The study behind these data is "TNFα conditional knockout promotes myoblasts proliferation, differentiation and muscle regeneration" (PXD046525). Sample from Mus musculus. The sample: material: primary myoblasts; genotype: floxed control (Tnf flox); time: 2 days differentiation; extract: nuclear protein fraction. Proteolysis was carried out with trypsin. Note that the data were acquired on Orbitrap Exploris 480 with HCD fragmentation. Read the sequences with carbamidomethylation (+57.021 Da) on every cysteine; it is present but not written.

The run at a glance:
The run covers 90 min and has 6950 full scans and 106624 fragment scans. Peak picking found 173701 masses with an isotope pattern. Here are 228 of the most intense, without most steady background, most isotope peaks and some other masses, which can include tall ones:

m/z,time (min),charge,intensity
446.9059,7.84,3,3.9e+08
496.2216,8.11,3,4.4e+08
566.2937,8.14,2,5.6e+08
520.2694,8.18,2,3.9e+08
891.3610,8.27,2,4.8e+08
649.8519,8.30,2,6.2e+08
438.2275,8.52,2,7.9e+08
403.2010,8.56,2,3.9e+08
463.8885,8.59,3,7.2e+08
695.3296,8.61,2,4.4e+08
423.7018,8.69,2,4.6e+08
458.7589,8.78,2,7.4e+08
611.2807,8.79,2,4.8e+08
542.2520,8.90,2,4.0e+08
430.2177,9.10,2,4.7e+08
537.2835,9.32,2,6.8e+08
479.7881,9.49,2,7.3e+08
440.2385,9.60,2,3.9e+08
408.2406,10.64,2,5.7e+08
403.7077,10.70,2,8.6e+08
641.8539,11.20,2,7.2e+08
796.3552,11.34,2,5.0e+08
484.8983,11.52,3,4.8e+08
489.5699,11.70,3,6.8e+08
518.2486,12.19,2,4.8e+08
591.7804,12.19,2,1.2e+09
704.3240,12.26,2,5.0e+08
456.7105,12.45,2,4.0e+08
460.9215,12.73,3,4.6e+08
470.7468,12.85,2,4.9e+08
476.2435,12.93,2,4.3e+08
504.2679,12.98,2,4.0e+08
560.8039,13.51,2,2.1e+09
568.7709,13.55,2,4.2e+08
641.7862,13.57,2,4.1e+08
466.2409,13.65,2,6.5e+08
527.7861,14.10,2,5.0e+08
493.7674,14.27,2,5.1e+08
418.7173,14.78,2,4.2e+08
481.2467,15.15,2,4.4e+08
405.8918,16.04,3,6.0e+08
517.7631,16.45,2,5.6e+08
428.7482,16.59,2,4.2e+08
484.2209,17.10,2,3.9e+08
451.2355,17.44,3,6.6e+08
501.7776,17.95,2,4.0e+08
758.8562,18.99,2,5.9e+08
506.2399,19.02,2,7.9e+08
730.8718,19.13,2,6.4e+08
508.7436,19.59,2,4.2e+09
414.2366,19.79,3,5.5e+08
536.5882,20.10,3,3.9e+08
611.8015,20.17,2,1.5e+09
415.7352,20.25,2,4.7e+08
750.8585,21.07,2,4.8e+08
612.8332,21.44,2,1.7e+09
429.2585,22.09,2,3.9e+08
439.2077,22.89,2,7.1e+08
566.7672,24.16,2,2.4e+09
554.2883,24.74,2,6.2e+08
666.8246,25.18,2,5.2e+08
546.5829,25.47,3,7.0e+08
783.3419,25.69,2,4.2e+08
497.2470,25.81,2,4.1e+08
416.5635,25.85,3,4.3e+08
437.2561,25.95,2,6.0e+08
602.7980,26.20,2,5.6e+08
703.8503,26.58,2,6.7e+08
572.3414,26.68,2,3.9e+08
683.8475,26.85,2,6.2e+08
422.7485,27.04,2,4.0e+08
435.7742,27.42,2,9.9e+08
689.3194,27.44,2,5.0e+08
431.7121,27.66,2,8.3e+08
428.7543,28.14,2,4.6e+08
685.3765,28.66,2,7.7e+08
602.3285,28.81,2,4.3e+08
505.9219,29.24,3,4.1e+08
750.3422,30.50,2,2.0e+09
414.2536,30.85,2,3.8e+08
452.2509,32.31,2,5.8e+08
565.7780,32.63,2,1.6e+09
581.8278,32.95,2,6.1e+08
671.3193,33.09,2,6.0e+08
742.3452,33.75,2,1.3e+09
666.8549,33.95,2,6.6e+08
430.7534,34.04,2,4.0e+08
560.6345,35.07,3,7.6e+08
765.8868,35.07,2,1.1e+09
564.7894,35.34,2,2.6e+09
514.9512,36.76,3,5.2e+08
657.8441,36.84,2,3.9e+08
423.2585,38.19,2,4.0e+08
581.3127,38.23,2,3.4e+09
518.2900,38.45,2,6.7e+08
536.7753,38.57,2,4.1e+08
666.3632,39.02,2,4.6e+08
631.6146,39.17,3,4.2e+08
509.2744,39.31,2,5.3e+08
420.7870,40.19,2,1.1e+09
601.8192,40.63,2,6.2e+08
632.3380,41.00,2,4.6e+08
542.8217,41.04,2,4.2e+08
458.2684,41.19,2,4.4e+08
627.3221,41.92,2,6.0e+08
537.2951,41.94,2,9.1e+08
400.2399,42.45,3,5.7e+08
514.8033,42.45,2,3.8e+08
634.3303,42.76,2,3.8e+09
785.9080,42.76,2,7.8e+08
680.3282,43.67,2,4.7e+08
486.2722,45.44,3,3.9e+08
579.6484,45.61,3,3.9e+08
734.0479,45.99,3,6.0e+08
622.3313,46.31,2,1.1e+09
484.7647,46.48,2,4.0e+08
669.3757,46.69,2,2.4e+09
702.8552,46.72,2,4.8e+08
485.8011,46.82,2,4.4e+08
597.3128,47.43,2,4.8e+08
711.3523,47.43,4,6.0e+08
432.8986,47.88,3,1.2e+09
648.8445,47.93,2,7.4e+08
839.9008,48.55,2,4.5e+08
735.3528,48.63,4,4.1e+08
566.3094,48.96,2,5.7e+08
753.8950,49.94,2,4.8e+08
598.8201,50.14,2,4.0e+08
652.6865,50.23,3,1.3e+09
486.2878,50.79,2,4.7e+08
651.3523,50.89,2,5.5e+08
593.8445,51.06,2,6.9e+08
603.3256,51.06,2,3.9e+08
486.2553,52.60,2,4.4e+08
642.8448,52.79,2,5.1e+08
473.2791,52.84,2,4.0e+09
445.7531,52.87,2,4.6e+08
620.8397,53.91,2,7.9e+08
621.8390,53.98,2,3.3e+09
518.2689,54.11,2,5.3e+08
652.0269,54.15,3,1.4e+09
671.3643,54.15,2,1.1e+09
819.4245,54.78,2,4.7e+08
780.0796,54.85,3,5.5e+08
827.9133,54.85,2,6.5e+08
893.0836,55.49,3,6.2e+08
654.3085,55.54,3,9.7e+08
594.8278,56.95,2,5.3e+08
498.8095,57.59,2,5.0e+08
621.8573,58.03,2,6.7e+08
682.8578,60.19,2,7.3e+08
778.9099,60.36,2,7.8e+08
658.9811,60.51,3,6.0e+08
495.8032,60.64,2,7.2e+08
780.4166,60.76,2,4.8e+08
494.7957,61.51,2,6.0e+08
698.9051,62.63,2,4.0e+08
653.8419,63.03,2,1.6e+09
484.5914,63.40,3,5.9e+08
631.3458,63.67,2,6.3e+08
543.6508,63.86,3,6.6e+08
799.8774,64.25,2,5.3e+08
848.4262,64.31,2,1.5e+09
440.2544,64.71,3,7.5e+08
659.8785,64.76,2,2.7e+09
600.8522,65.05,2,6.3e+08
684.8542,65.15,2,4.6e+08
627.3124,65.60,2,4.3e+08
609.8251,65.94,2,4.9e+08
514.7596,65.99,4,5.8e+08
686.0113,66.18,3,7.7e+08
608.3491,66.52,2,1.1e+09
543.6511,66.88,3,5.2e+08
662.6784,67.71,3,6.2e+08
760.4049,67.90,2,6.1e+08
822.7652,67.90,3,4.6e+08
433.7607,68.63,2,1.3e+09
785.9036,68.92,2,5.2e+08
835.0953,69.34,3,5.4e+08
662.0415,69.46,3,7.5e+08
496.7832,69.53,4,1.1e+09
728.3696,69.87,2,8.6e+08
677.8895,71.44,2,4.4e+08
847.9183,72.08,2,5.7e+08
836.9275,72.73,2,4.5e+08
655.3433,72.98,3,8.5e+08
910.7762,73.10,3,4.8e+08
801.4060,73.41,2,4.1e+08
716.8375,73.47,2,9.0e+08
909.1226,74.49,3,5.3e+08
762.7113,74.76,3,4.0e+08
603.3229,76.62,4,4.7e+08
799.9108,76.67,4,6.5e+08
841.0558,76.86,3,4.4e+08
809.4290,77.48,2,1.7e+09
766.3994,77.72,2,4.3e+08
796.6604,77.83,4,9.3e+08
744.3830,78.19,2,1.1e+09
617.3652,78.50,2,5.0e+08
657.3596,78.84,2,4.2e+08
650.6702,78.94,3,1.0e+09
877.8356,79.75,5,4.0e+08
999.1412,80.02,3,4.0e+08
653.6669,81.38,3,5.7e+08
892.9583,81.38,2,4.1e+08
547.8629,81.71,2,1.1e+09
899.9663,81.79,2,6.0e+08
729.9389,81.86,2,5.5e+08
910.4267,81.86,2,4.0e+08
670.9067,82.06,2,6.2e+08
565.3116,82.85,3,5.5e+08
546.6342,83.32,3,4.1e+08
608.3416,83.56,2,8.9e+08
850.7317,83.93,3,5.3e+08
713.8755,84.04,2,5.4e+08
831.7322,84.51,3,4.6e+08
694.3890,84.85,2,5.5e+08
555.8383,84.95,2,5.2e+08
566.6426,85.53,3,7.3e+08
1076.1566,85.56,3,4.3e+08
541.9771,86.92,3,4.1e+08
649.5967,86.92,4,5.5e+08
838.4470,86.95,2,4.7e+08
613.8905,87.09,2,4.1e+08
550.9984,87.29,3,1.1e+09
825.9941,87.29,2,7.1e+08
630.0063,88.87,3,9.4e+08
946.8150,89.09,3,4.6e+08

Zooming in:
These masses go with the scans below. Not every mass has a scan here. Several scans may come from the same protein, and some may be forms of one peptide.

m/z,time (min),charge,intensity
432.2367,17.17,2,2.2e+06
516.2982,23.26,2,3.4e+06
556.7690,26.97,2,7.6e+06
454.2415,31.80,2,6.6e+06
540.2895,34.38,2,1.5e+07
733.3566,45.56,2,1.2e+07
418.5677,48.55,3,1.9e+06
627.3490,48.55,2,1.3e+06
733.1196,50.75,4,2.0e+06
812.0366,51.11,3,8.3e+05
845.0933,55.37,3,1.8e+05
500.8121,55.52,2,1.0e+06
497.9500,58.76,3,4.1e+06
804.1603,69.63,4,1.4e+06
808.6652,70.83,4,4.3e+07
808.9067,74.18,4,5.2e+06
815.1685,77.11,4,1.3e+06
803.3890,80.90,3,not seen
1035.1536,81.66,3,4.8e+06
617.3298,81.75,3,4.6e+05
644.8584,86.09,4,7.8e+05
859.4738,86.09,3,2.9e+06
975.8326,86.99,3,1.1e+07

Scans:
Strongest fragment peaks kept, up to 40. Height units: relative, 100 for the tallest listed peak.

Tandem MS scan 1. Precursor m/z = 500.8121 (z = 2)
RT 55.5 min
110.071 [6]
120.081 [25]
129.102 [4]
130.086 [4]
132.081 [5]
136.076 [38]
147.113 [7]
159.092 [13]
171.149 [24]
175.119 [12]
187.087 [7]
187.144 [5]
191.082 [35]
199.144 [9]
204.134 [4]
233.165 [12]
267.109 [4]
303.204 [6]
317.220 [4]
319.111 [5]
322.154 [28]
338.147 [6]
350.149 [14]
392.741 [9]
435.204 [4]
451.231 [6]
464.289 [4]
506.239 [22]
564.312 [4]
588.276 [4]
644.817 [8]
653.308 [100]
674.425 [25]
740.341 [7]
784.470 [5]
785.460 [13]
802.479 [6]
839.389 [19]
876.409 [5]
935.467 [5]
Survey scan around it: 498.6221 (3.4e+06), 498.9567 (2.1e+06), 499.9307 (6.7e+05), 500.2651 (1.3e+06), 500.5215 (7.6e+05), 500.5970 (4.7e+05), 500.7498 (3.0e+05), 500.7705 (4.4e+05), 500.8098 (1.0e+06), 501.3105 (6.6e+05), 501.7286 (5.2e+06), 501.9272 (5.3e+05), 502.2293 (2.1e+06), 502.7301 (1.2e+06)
Peaks accounted for:
120.08	F immonium
129.10	y1-H2O+
130.09	y1-NH3+
147.11	y1+
171.15	a2+
199.14	b2+
204.13	y2+
317.22	y3+
464.29	y4+
674.43	y6+
785.46	y7-NH3+
802.48	y7+
Best match: VVQPLFLGK, 99%

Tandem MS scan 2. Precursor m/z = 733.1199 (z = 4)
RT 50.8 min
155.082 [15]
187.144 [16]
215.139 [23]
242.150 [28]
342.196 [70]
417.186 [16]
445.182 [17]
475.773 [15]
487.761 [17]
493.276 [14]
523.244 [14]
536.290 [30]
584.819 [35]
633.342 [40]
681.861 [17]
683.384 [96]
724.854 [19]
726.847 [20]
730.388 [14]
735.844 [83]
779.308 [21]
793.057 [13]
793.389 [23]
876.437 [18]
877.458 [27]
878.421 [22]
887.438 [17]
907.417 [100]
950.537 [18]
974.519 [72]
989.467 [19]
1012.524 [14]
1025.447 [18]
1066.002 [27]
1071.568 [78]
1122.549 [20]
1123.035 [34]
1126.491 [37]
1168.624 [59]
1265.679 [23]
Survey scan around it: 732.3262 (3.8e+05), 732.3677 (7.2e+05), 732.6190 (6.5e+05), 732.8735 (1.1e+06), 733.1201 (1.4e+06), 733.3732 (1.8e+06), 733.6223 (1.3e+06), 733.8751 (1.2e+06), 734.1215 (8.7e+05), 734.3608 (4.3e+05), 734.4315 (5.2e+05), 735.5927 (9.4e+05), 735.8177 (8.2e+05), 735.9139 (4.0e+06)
Peaks accounted for:
155.08	internal PG
187.14	a2+
215.14	b2+
487.76	y9++
536.29	y10++
584.82	y11++
633.34	y12++
681.86	y13++
726.85	b17-H2O++
730.39	y14++
735.84	b17++
877.46	y8+
974.52	y9+
1071.57	y10+
1168.62	y11+
1265.68	y12+
Best match: LTMSAGGFAAPGHSAGGPPPPPPPLGPHSNR, 90%

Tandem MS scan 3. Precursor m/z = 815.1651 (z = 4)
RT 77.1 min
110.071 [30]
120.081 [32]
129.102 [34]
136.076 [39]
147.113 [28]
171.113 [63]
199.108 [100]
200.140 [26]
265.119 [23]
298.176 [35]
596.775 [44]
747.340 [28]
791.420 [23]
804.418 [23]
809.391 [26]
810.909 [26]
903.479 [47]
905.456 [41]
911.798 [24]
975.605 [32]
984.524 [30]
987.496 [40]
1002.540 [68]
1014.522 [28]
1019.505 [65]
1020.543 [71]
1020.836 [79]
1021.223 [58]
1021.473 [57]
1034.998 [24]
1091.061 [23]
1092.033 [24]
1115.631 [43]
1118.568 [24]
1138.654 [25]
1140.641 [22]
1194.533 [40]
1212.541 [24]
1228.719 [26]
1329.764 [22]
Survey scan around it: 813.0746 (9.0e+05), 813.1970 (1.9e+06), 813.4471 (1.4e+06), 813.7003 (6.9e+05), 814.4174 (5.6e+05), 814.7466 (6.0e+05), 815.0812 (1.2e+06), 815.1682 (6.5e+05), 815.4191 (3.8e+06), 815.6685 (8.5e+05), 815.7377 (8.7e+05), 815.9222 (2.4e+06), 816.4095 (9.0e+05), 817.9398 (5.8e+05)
Peaks accounted for:
110.07	H immonium
129.10	y1-H2O+
136.08	Y immonium
147.11	y1+
171.11	a2+
199.11	b2+
298.18	b3+
596.78	b10++
747.34	b13++
810.91	precursor-NH3++++
903.48	y8+
987.50	y26+++
1002.54	y9+
1115.63	y10+
1228.72	y11+
1329.76	y12+
Best match: [Delta:H(2)C(2)]-TAVIDHHNYDVSDLGQHTLIVADTENLLK, 30% / something unlisted, 70%

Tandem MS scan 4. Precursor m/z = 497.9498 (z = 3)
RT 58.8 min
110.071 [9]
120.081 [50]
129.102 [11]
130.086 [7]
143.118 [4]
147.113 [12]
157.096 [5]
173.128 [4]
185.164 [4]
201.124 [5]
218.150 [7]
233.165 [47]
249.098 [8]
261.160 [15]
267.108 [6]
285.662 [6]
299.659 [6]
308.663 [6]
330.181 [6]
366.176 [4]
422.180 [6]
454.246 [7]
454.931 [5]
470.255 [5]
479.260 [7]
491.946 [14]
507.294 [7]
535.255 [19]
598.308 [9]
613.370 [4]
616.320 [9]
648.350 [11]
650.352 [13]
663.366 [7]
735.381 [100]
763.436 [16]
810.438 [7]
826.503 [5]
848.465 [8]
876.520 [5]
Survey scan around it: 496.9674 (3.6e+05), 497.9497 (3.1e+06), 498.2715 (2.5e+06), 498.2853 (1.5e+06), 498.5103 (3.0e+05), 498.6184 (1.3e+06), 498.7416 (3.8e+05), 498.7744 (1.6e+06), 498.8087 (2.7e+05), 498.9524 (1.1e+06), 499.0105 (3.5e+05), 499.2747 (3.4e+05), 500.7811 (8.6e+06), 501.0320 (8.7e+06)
Peaks accounted for:
110.07	H immonium
120.08	F immonium
129.10	y1-H2O+
130.09	y1-NH3+
147.11	y1+
201.12	y2-NH3+
218.15	y2+
249.10	b2-H2O+
267.11	b2+
299.66	b5-H2O++
308.66	b5++
366.18	b3+
454.93	y12+++
470.26	b8-H2O++
479.26	b4+
491.95	precursor-H2O+++
507.29	y9++
598.31	b5-H2O+
613.37	y11++
616.32	b5+
650.35	y6+
763.44	y7+
876.52	y8+
Best match: EHVIHIIDFGLAK, 99%
Probably mixed in: FLSILCSR, 2+, precursor 498.27. Ions: b2+ 261.16, y3+ 422.18, y5+ 648.35, y6+ 735.38, y7+ 848.47

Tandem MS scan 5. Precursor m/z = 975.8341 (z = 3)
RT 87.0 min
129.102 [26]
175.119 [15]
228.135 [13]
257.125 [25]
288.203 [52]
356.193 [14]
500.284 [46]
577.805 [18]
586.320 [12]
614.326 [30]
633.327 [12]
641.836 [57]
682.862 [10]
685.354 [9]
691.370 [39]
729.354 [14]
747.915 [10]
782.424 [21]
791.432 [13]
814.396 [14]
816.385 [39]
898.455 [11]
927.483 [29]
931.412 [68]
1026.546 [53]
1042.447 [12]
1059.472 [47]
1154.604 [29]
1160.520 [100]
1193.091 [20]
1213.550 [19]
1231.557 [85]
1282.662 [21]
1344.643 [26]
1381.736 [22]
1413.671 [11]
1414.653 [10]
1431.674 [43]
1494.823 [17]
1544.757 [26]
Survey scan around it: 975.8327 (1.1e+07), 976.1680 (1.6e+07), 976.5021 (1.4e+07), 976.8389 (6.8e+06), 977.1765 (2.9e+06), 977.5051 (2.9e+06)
Peaks accounted for:
175.12	y1+
228.14	internal VQ
257.13	internal QQ
288.20	y2+
356.19	internal VQQ
500.28	y4+
577.81	b10++
614.33	y5+
633.33	b11-NH3++
641.84	b11++
682.86	b12-NH3++
685.35	b6+
691.37	b12++
729.35	y6+
747.92	b13++
782.42	b14-H2O++
791.43	b14++
814.40	b7+
816.39	y7+
927.48	b8+
931.41	y8+
1026.55	b9+
1042.45	y9-NH3+
1059.47	y9+
1154.60	b10+
1160.52	y10+
1213.55	y11-H2O+
1231.56	y11+
1282.66	b11+
1344.64	y12+
1381.74	b12+
1413.67	y13-H2O+
1414.65	y13-NH3+
1431.67	y13+
1494.82	b13+
1544.76	y14+
Best match: KPTETQELVQQVLSLATQDSDNPDLR, 99%

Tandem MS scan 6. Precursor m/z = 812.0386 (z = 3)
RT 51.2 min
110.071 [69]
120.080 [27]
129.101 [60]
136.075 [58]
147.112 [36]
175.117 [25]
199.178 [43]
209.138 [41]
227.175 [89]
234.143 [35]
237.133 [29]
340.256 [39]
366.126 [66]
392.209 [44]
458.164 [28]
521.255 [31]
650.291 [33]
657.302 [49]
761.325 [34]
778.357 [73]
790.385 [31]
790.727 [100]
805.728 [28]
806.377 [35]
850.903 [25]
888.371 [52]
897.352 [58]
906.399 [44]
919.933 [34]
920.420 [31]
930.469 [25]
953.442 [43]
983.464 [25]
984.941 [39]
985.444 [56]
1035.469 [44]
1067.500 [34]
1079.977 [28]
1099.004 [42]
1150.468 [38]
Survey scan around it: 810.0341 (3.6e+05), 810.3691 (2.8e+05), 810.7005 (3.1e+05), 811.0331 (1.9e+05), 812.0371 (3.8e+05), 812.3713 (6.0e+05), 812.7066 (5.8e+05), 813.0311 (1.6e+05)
Peaks accounted for:
129.10	y1-H2O+
147.11	y1+
199.18	a2+
227.18	b2+
234.14	y2+
340.26	b3+
392.21	y4+
458.16	internal PGMGD
521.26	y5+
650.29	y6+
761.33	y7-NH3+
778.36	y7+
888.37	y17-H2O++
897.35	y17++
906.40	y8+
1035.47	y9+
1150.47	y10+
Best match: ILLVDSPGMGDGEDEQQEEGTSK, 99%

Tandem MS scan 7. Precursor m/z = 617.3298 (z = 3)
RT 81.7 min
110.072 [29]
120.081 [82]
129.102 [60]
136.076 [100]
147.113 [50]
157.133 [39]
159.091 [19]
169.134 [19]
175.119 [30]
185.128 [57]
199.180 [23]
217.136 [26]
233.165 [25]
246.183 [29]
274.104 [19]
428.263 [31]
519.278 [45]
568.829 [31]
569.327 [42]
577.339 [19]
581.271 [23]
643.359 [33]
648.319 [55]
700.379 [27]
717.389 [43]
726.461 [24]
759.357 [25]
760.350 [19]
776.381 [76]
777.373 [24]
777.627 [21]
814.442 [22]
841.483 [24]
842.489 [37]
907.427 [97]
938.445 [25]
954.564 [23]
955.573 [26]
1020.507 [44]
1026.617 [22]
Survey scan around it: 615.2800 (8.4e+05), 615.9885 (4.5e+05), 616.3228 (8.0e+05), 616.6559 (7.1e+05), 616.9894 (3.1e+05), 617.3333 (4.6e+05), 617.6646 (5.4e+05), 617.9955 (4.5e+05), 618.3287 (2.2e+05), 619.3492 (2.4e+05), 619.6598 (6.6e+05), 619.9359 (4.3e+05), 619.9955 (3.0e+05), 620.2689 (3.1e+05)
Peaks accounted for:
120.08	F immonium
129.10	y1-H2O+
147.11	y1+
157.13	a2+
185.13	b2+
246.18	y2+
274.10	internal ESG
519.28	y5+
648.32	y6+
700.38	b7-NH3+
717.39	b7+
759.36	y7-NH3+
776.38	y7+
907.43	y8+
1020.51	y9+
Best match: LALFNSAILMQESGEVK, 99%

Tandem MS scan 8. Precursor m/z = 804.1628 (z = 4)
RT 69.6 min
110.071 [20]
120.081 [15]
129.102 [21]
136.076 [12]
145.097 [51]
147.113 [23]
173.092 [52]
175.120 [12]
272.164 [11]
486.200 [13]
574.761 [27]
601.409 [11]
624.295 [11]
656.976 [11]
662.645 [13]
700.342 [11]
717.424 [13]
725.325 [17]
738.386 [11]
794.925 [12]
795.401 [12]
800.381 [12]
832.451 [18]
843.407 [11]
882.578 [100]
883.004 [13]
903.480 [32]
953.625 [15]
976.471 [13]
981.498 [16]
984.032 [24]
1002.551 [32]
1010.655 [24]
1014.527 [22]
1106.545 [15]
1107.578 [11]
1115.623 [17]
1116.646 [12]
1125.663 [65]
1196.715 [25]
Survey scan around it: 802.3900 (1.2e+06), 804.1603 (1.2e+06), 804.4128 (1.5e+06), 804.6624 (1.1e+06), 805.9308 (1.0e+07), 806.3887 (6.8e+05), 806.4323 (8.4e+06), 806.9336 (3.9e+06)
Peaks accounted for:
110.07	H immonium
129.10	y1-H2O+
136.08	Y immonium
145.10	a2+
147.11	y1+
173.09	b2+
272.16	b3+
574.76	b10++
624.30	b11++
662.65	b18+++
700.34	b19+++
717.42	y6+
725.33	b13++
832.45	y7+
883.00	y16++
903.48	y8+
981.50	y26+++
984.03	y18++
1002.55	y9+
1014.53	y27+++
1106.55	b20++
1115.62	y10+
Best match: TAVID[Dehydrated]HHNYDVSDLGQHTLIVADTENLLK, 20% / TAVIDHHNYD[Dehydrated]VSDLGQHTLIVADTENLLK, 20% / something unlisted, 60%
The peaks do not settle the modification site.

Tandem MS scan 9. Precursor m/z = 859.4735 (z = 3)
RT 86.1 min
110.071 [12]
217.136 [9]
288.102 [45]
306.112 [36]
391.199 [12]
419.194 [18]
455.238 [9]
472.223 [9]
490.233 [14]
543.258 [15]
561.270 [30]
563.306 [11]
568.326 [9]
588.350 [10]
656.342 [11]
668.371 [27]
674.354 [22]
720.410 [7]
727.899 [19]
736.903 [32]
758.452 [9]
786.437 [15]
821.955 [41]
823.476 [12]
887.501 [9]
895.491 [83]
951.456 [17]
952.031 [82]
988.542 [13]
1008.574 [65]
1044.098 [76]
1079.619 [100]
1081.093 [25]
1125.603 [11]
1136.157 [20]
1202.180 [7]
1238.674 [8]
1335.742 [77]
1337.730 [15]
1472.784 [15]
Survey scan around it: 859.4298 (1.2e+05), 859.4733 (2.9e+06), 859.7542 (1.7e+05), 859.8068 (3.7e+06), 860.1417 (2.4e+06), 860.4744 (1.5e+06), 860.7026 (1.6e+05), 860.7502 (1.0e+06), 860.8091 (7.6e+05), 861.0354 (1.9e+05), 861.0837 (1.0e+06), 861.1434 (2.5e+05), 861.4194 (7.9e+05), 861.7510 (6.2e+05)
Peaks accounted for:
110.07	H immonium
288.10	b3-H2O+
306.11	b3+
391.20	a4+
419.19	b4+
455.24	internal FAVH
472.22	b5-H2O+
490.23	b5+
543.26	b6-H2O+
561.27	b6+
563.31	y11++
588.35	y6+
656.34	b7-H2O+
668.37	y13++
674.35	b7+
727.90	y14-H2O++
736.90	y14++
758.45	y8+
786.44	y15++
821.96	y16++
887.50	y9+
895.49	y17++
952.03	y18++
988.54	y10+
1008.57	y19++
1044.10	y20++
1079.62	y21++
1125.60	y11+
1136.16	y22++
1238.67	y12+
1335.74	y13+
1472.78	y14+
Best match: SSMIAALLFAVHPIHTEAVTGVVGR, 99%

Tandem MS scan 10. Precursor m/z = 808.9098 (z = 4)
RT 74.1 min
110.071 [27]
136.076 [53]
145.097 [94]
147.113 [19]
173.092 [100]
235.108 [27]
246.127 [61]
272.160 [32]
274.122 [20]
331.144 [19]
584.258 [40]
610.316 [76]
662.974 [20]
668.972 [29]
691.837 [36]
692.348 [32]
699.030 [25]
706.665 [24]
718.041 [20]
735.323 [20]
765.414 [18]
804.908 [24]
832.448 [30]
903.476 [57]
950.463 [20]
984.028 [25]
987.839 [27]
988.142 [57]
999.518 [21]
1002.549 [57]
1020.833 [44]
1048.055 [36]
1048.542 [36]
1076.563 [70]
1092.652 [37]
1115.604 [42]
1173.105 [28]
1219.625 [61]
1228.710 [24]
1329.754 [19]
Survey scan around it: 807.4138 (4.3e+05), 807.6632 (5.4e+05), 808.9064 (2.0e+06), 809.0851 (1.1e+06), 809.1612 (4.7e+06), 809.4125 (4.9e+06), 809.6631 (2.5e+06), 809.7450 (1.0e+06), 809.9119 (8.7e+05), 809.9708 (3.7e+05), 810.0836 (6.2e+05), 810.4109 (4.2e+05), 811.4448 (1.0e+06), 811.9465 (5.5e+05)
Peaks accounted for:
110.07	H immonium
136.08	Y immonium
145.10	a2+
147.11	y1+
173.09	b2+
272.16	b3+
584.26	b10++
668.97	b18+++
706.67	b19+++
832.45	y7+
903.48	y8+
984.03	y18++
987.84	y26+++
1002.55	y9+
1020.83	y27+++
1228.71	y11+
1329.75	y12+
Best match: TAVIDHHN[Deamidated]YDVSDLGQHTLIVADTENLLK, 75% / something unlisted, 25%

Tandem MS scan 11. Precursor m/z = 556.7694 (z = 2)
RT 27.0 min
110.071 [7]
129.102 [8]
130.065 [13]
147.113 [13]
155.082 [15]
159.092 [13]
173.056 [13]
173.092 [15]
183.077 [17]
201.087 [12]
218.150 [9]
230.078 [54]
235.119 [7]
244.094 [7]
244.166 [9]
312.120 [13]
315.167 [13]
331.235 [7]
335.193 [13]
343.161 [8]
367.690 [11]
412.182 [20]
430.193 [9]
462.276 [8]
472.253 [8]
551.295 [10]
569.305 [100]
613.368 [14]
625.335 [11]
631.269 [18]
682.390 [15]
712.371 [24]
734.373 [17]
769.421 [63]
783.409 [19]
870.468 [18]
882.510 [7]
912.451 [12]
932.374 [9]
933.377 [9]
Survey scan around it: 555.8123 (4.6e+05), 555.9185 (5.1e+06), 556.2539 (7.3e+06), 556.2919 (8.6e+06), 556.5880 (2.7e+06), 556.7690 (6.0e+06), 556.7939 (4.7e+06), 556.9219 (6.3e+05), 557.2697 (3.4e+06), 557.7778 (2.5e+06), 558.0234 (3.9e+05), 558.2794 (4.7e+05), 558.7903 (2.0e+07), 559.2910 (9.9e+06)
Peaks accounted for:
129.10	y1-H2O+
147.11	y1+
173.09	a2+
183.08	b2-H2O+
201.09	b2+
218.15	y2+
312.12	b3-H2O+
331.24	y3+
462.28	y4+
625.34	y5+
712.37	y6+
783.41	y7+
912.45	y8+
Best match: EAEASYMLAK, 99%

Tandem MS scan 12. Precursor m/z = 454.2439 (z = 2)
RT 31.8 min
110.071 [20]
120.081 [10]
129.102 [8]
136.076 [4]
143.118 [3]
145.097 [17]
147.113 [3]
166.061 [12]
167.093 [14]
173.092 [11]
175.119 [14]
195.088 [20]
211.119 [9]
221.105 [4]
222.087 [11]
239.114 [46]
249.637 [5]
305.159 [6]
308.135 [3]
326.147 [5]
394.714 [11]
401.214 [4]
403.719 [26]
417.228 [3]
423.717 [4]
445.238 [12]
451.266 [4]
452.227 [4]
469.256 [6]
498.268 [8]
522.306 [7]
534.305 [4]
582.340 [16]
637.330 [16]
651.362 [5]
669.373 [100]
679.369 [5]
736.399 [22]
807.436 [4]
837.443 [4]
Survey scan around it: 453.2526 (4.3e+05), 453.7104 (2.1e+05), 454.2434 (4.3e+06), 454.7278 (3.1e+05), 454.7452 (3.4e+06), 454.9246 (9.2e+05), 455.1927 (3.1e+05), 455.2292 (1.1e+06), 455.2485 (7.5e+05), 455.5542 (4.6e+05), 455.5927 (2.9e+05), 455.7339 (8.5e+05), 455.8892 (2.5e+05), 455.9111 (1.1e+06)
Peaks accounted for:
110.07	H immonium
120.08	F immonium
175.12	y1+
211.12	a2+
221.11	b2-H2O+
239.11	b2+
305.16	y2-NH3+
308.14	b3-H2O+
326.15	b3+
394.71	y6-H2O++
403.72	y6++
445.24	precursor-H2O++
452.23	y3-NH3+
469.26	y3+
582.34	y4+
651.36	y5-H2O+
669.37	y5+
Best match: THSLFFR, 99%

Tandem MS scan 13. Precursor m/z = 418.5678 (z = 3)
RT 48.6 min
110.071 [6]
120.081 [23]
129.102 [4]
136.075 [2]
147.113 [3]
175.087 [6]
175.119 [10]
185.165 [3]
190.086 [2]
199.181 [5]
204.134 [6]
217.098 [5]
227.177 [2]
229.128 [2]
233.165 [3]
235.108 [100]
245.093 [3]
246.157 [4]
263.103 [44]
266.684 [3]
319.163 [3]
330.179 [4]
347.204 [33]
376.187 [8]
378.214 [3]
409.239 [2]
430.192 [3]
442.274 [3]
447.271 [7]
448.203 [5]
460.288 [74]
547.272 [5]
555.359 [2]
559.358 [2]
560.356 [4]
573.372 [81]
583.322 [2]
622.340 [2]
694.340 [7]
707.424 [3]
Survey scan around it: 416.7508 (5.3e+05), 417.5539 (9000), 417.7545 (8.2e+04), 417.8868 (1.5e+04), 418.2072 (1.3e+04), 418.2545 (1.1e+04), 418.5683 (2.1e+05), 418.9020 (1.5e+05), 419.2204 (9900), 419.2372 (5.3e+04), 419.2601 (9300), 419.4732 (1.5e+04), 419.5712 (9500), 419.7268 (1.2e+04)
Peaks accounted for:
110.07	H immonium
120.08	F immonium
129.10	y1-H2O+
147.11	y1+
204.13	y2+
319.16	y3+
430.19	y4-H2O+
447.27	b4+
448.20	y4+
547.27	y5+
560.36	b5+
694.34	y6+
707.42	b6+
Best match: PLHVLFVEDGK, 98%

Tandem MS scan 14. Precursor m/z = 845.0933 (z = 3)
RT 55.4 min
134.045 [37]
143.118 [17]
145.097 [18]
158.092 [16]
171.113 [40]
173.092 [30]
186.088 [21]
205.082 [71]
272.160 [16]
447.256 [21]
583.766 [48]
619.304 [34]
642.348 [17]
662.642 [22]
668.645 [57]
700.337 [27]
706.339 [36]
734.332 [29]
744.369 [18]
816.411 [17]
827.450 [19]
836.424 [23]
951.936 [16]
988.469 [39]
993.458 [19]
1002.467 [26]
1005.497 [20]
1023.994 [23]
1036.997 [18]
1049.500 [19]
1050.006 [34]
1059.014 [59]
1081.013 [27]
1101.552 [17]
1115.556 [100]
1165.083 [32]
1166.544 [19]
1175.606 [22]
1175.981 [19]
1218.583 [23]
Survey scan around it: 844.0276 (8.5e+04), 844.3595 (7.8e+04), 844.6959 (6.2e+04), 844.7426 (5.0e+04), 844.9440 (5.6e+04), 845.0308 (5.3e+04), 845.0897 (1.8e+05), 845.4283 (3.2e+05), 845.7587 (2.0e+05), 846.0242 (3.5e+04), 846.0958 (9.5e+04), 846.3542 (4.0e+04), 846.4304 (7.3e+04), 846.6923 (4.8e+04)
Peaks accounted for:
134.05	y1+
143.12	internal AV-CO
145.10	a2+
158.09	internal GQ-CO
171.11	internal AV
173.09	b2+
186.09	internal GQ
205.08	y2+
272.16	b3+
583.77	b10++
734.33	b13++
951.94	b17++
993.46	b18-H2O++
1002.47	b18++
1050.01	b19-H2O++
1059.01	b19++
1115.56	b20++
1165.08	b21++
Best match: TAVIDHHNYDVSDLGQHTLIVAD, 90%

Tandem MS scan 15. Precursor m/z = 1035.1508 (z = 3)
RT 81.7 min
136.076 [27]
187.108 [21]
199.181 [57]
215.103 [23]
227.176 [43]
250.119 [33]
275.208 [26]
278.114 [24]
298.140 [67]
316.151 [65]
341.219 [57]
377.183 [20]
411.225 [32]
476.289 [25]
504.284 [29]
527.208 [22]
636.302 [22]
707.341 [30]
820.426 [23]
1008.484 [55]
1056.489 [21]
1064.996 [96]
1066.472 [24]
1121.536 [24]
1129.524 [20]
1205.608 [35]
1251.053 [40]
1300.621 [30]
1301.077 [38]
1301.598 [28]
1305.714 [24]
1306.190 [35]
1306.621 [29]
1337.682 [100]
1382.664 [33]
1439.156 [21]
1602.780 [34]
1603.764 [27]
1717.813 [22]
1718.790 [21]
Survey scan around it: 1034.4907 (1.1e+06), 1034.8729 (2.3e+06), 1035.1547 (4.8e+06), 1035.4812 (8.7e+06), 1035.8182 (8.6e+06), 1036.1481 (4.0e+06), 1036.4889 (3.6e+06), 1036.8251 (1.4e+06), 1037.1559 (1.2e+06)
Peaks accounted for:
136.08	Y immonium
187.11	y3-NH3++
199.18	a2+
227.18	b2+
250.12	internal NY-CO
275.21	y2+
278.11	internal NY
341.22	b3+
377.18	internal NYV
476.29	a4+
504.28	b4+
527.21	internal PQDAN[Deamidated]
636.30	y5+
707.34	y6+
820.43	y7+
1008.48	y9+
1056.49	y19-NH3++
1065.00	y19++
1129.52	y20++
1251.05	y22++
1382.66	y12+
1439.16	y25++
1602.78	y14+
1717.81	y15+
Best match: LLNYVNEEPQDAN[Deamidated]GYFNLGMLAMDDKK, 90%

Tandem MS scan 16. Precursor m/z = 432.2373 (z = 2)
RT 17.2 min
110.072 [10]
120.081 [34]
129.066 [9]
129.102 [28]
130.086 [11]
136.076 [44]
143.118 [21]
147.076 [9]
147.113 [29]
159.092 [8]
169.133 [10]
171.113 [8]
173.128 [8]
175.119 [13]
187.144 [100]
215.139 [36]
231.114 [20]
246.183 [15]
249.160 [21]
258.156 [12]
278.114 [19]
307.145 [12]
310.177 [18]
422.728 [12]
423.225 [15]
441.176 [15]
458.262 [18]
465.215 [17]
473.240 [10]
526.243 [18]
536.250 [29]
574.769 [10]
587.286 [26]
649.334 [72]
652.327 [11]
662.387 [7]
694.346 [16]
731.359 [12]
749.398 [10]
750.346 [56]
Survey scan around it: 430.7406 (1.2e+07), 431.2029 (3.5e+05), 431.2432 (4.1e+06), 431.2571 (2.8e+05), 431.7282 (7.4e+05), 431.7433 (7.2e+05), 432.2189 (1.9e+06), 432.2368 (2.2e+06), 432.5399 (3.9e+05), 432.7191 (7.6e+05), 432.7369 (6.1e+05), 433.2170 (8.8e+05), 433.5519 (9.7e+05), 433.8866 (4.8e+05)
Peaks accounted for:
129.10	y1-H2O+
130.09	y1-NH3+
147.11	y1+
187.14	a2+
215.14	b2+
307.15	y2+
465.22	y4+
536.25	y5+
649.33	y6+
Best match: TLLASACK, 99%

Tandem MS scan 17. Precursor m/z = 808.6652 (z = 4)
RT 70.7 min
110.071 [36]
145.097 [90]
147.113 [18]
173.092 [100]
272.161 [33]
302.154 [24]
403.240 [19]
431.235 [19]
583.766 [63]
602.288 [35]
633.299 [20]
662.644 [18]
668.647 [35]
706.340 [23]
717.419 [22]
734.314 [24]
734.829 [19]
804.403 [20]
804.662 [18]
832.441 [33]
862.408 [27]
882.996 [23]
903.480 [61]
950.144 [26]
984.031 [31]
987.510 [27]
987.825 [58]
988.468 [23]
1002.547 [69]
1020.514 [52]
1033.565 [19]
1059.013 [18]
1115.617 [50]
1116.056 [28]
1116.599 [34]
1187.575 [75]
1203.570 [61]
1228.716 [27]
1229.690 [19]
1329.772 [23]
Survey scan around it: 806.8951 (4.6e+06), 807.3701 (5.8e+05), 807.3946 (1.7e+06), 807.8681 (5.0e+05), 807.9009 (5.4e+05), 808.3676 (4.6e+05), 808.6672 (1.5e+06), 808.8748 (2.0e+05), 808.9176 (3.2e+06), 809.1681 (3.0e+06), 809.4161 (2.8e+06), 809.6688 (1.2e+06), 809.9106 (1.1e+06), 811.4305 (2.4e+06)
Against scan 14, the neutral mass is about 698.37 Da heavier. Shared peaks include scan 14's b2+, b3+, b10++ and b19++.
Peaks accounted for:
110.07	H immonium
145.10	a2+
147.11	y1+
173.09	b2+
272.16	b3+
583.77	b10++
633.30	b11++
668.65	b18+++
706.34	b19+++
717.42	y6+
804.40	precursor-NH3++++
832.44	y7+
883.00	y16++
903.48	y8+
984.03	y18++
1002.55	y9+
1020.51	y27+++
1033.57	y19++
1059.01	b19++
1228.72	y11+
1329.77	y12+
Best match: TAVIDHHNYDVSDLGQHTLIVADTENLLK, 90%

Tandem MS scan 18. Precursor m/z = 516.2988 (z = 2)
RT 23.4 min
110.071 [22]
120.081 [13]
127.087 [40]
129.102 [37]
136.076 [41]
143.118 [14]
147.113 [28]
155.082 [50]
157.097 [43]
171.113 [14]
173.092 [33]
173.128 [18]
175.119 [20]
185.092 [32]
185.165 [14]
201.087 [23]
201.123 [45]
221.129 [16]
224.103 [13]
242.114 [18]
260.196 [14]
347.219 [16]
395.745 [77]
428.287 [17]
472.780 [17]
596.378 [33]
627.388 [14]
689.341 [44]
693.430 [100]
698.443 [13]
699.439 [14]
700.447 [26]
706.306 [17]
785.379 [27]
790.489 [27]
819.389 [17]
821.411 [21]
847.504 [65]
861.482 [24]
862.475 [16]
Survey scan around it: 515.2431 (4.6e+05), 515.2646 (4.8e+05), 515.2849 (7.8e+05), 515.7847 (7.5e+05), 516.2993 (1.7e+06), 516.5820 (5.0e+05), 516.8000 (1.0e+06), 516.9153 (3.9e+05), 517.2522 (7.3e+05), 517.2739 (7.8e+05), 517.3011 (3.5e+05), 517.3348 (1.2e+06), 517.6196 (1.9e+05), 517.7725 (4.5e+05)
Peaks accounted for:
127.09	internal PG-CO
129.10	y1-H2O+
147.11	y1+
155.08	internal PG
157.10	a2+
185.09	b2+
224.10	b3-H2O+
242.11	b3+
347.22	y7++
395.75	y8++
472.78	y10++
596.38	y6+
693.43	y7+
790.49	y8+
847.50	y9+
Best match: SPGPPPPVGVK, 99%

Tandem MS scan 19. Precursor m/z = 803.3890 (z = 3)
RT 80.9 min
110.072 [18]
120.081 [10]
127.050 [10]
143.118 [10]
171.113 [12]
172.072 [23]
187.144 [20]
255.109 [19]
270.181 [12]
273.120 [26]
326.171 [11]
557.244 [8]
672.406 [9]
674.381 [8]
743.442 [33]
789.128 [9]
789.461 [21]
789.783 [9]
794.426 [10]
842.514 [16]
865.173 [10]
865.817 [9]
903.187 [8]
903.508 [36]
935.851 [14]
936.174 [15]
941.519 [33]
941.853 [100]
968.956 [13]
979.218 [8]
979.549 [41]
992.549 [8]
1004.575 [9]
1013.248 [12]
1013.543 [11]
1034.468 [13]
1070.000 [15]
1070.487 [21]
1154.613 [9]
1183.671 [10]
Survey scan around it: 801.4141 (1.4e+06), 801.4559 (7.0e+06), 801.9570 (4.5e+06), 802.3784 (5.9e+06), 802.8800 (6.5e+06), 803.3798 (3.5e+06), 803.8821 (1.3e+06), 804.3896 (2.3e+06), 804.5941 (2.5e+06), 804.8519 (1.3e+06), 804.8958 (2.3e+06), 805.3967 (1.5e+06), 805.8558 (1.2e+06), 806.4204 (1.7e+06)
Peaks accounted for:
110.07	H immonium
120.08	F immonium
143.12	a2+
171.11	b2+
270.18	b3+
968.96	y18++
1034.47	y19++
1070.00	y20++
Best match: GLVAMANAGPHDN[Deamidated]GSQFFFTLGR, 40% / GLVAMAN[Deamidated]AGPHDNGSQFFFTLGR, 10% / something unlisted, 50%
The peaks do not settle the modification site.

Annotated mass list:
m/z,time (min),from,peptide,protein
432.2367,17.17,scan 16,TLLASACK,Elp2
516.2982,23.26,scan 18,SPGPPPPVGVK,Irf2bpl
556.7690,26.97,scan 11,EAEASYMLAK,Tmtc3
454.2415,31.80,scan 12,THSLFFR,Ddost
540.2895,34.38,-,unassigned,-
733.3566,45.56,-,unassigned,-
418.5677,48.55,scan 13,PLHVLFVEDGK,Ap1b1
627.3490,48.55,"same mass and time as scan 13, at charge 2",PLHVLFVEDGK,Ap1b1
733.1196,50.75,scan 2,LTMSAGGFAAPGHSAGGPPPPPPPLGPHSNR,Irf2bpl
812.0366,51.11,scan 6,ILLVDSPGMGDGEDEQQEEGTSK,Gtf3c4
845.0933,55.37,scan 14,TAVIDHHNYDVSDLGQHTLIVAD,Ddost
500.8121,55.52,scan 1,VVQPLFLGK,Abcc4
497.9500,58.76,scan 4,EHVIHIIDFGLAK,Csnk1g1
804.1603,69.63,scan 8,TAVID[Dehydrated]HHNYDVSDLGQHTLIVADTENLLK (only a guess),"Ddost, if the peptide is right"
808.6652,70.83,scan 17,TAVIDHHNYDVSDLGQHTLIVADTENLLK,Ddost
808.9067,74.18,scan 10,TAVIDHHN[Deamidated]YDVSDLGQHTLIVADTENLLK (uncertain),"Ddost, if the peptide is right"
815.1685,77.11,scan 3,[Delta:H(2)C(2)]-TAVIDHHNYDVSDLGQHTLIVADTENLLK (only a guess),"Ddost, if the peptide is right"
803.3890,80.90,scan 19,GLVAMANAGPHDN[Deamidated]GSQFFFTLGR (only a guess),"Cwc27, if the peptide is right"
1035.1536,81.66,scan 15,LLNYVNEEPQDAN[Deamidated]GYFNLGMLAMDDKK,Tmtc3
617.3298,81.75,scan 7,LALFNSAILMQESGEVK,Tmtc3
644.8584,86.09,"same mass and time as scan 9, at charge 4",SSMIAALLFAVHPIHTEAVTGVVGR,Tmtc3
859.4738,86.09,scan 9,SSMIAALLFAVHPIHTEAVTGVVGR,Tmtc3
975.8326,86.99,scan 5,KPTETQELVQQVLSLATQDSDNPDLR,Ap1b1

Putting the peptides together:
- Scans 2 and 18: 2 peptides of Probable E3 ubiquitin-protein ligase IRF2BPL (Irf2bpl, Q8K3X4). These scans cover residues 69-79 and 558-588 of its 775 residues.
- Scans 5 and 13: 2 peptides of AP-1 complex subunit beta-1 (Ap1b1, O35643). These scans cover residues 495-520 and 827-837 of its 943 residues.
- Scans 7, 9, 11 and 15: 4 peptides of Protein O-mannosyl-transferase TMTC3 (Tmtc3, Q8BRH0). These scans cover residues 124-148, 503-512, 637-653 and 662-688 of its 920 residues.
- Scans 12, 14 and 17: 3 peptides of Dolichyl-diphosphooligosaccharide--protein glycosyltransferase 48 kDa subunit (Ddost, O54734). These scans cover residues 44-50 and 139-167 of its 441 residues. Scans 3, 8 and 10 may belong here too.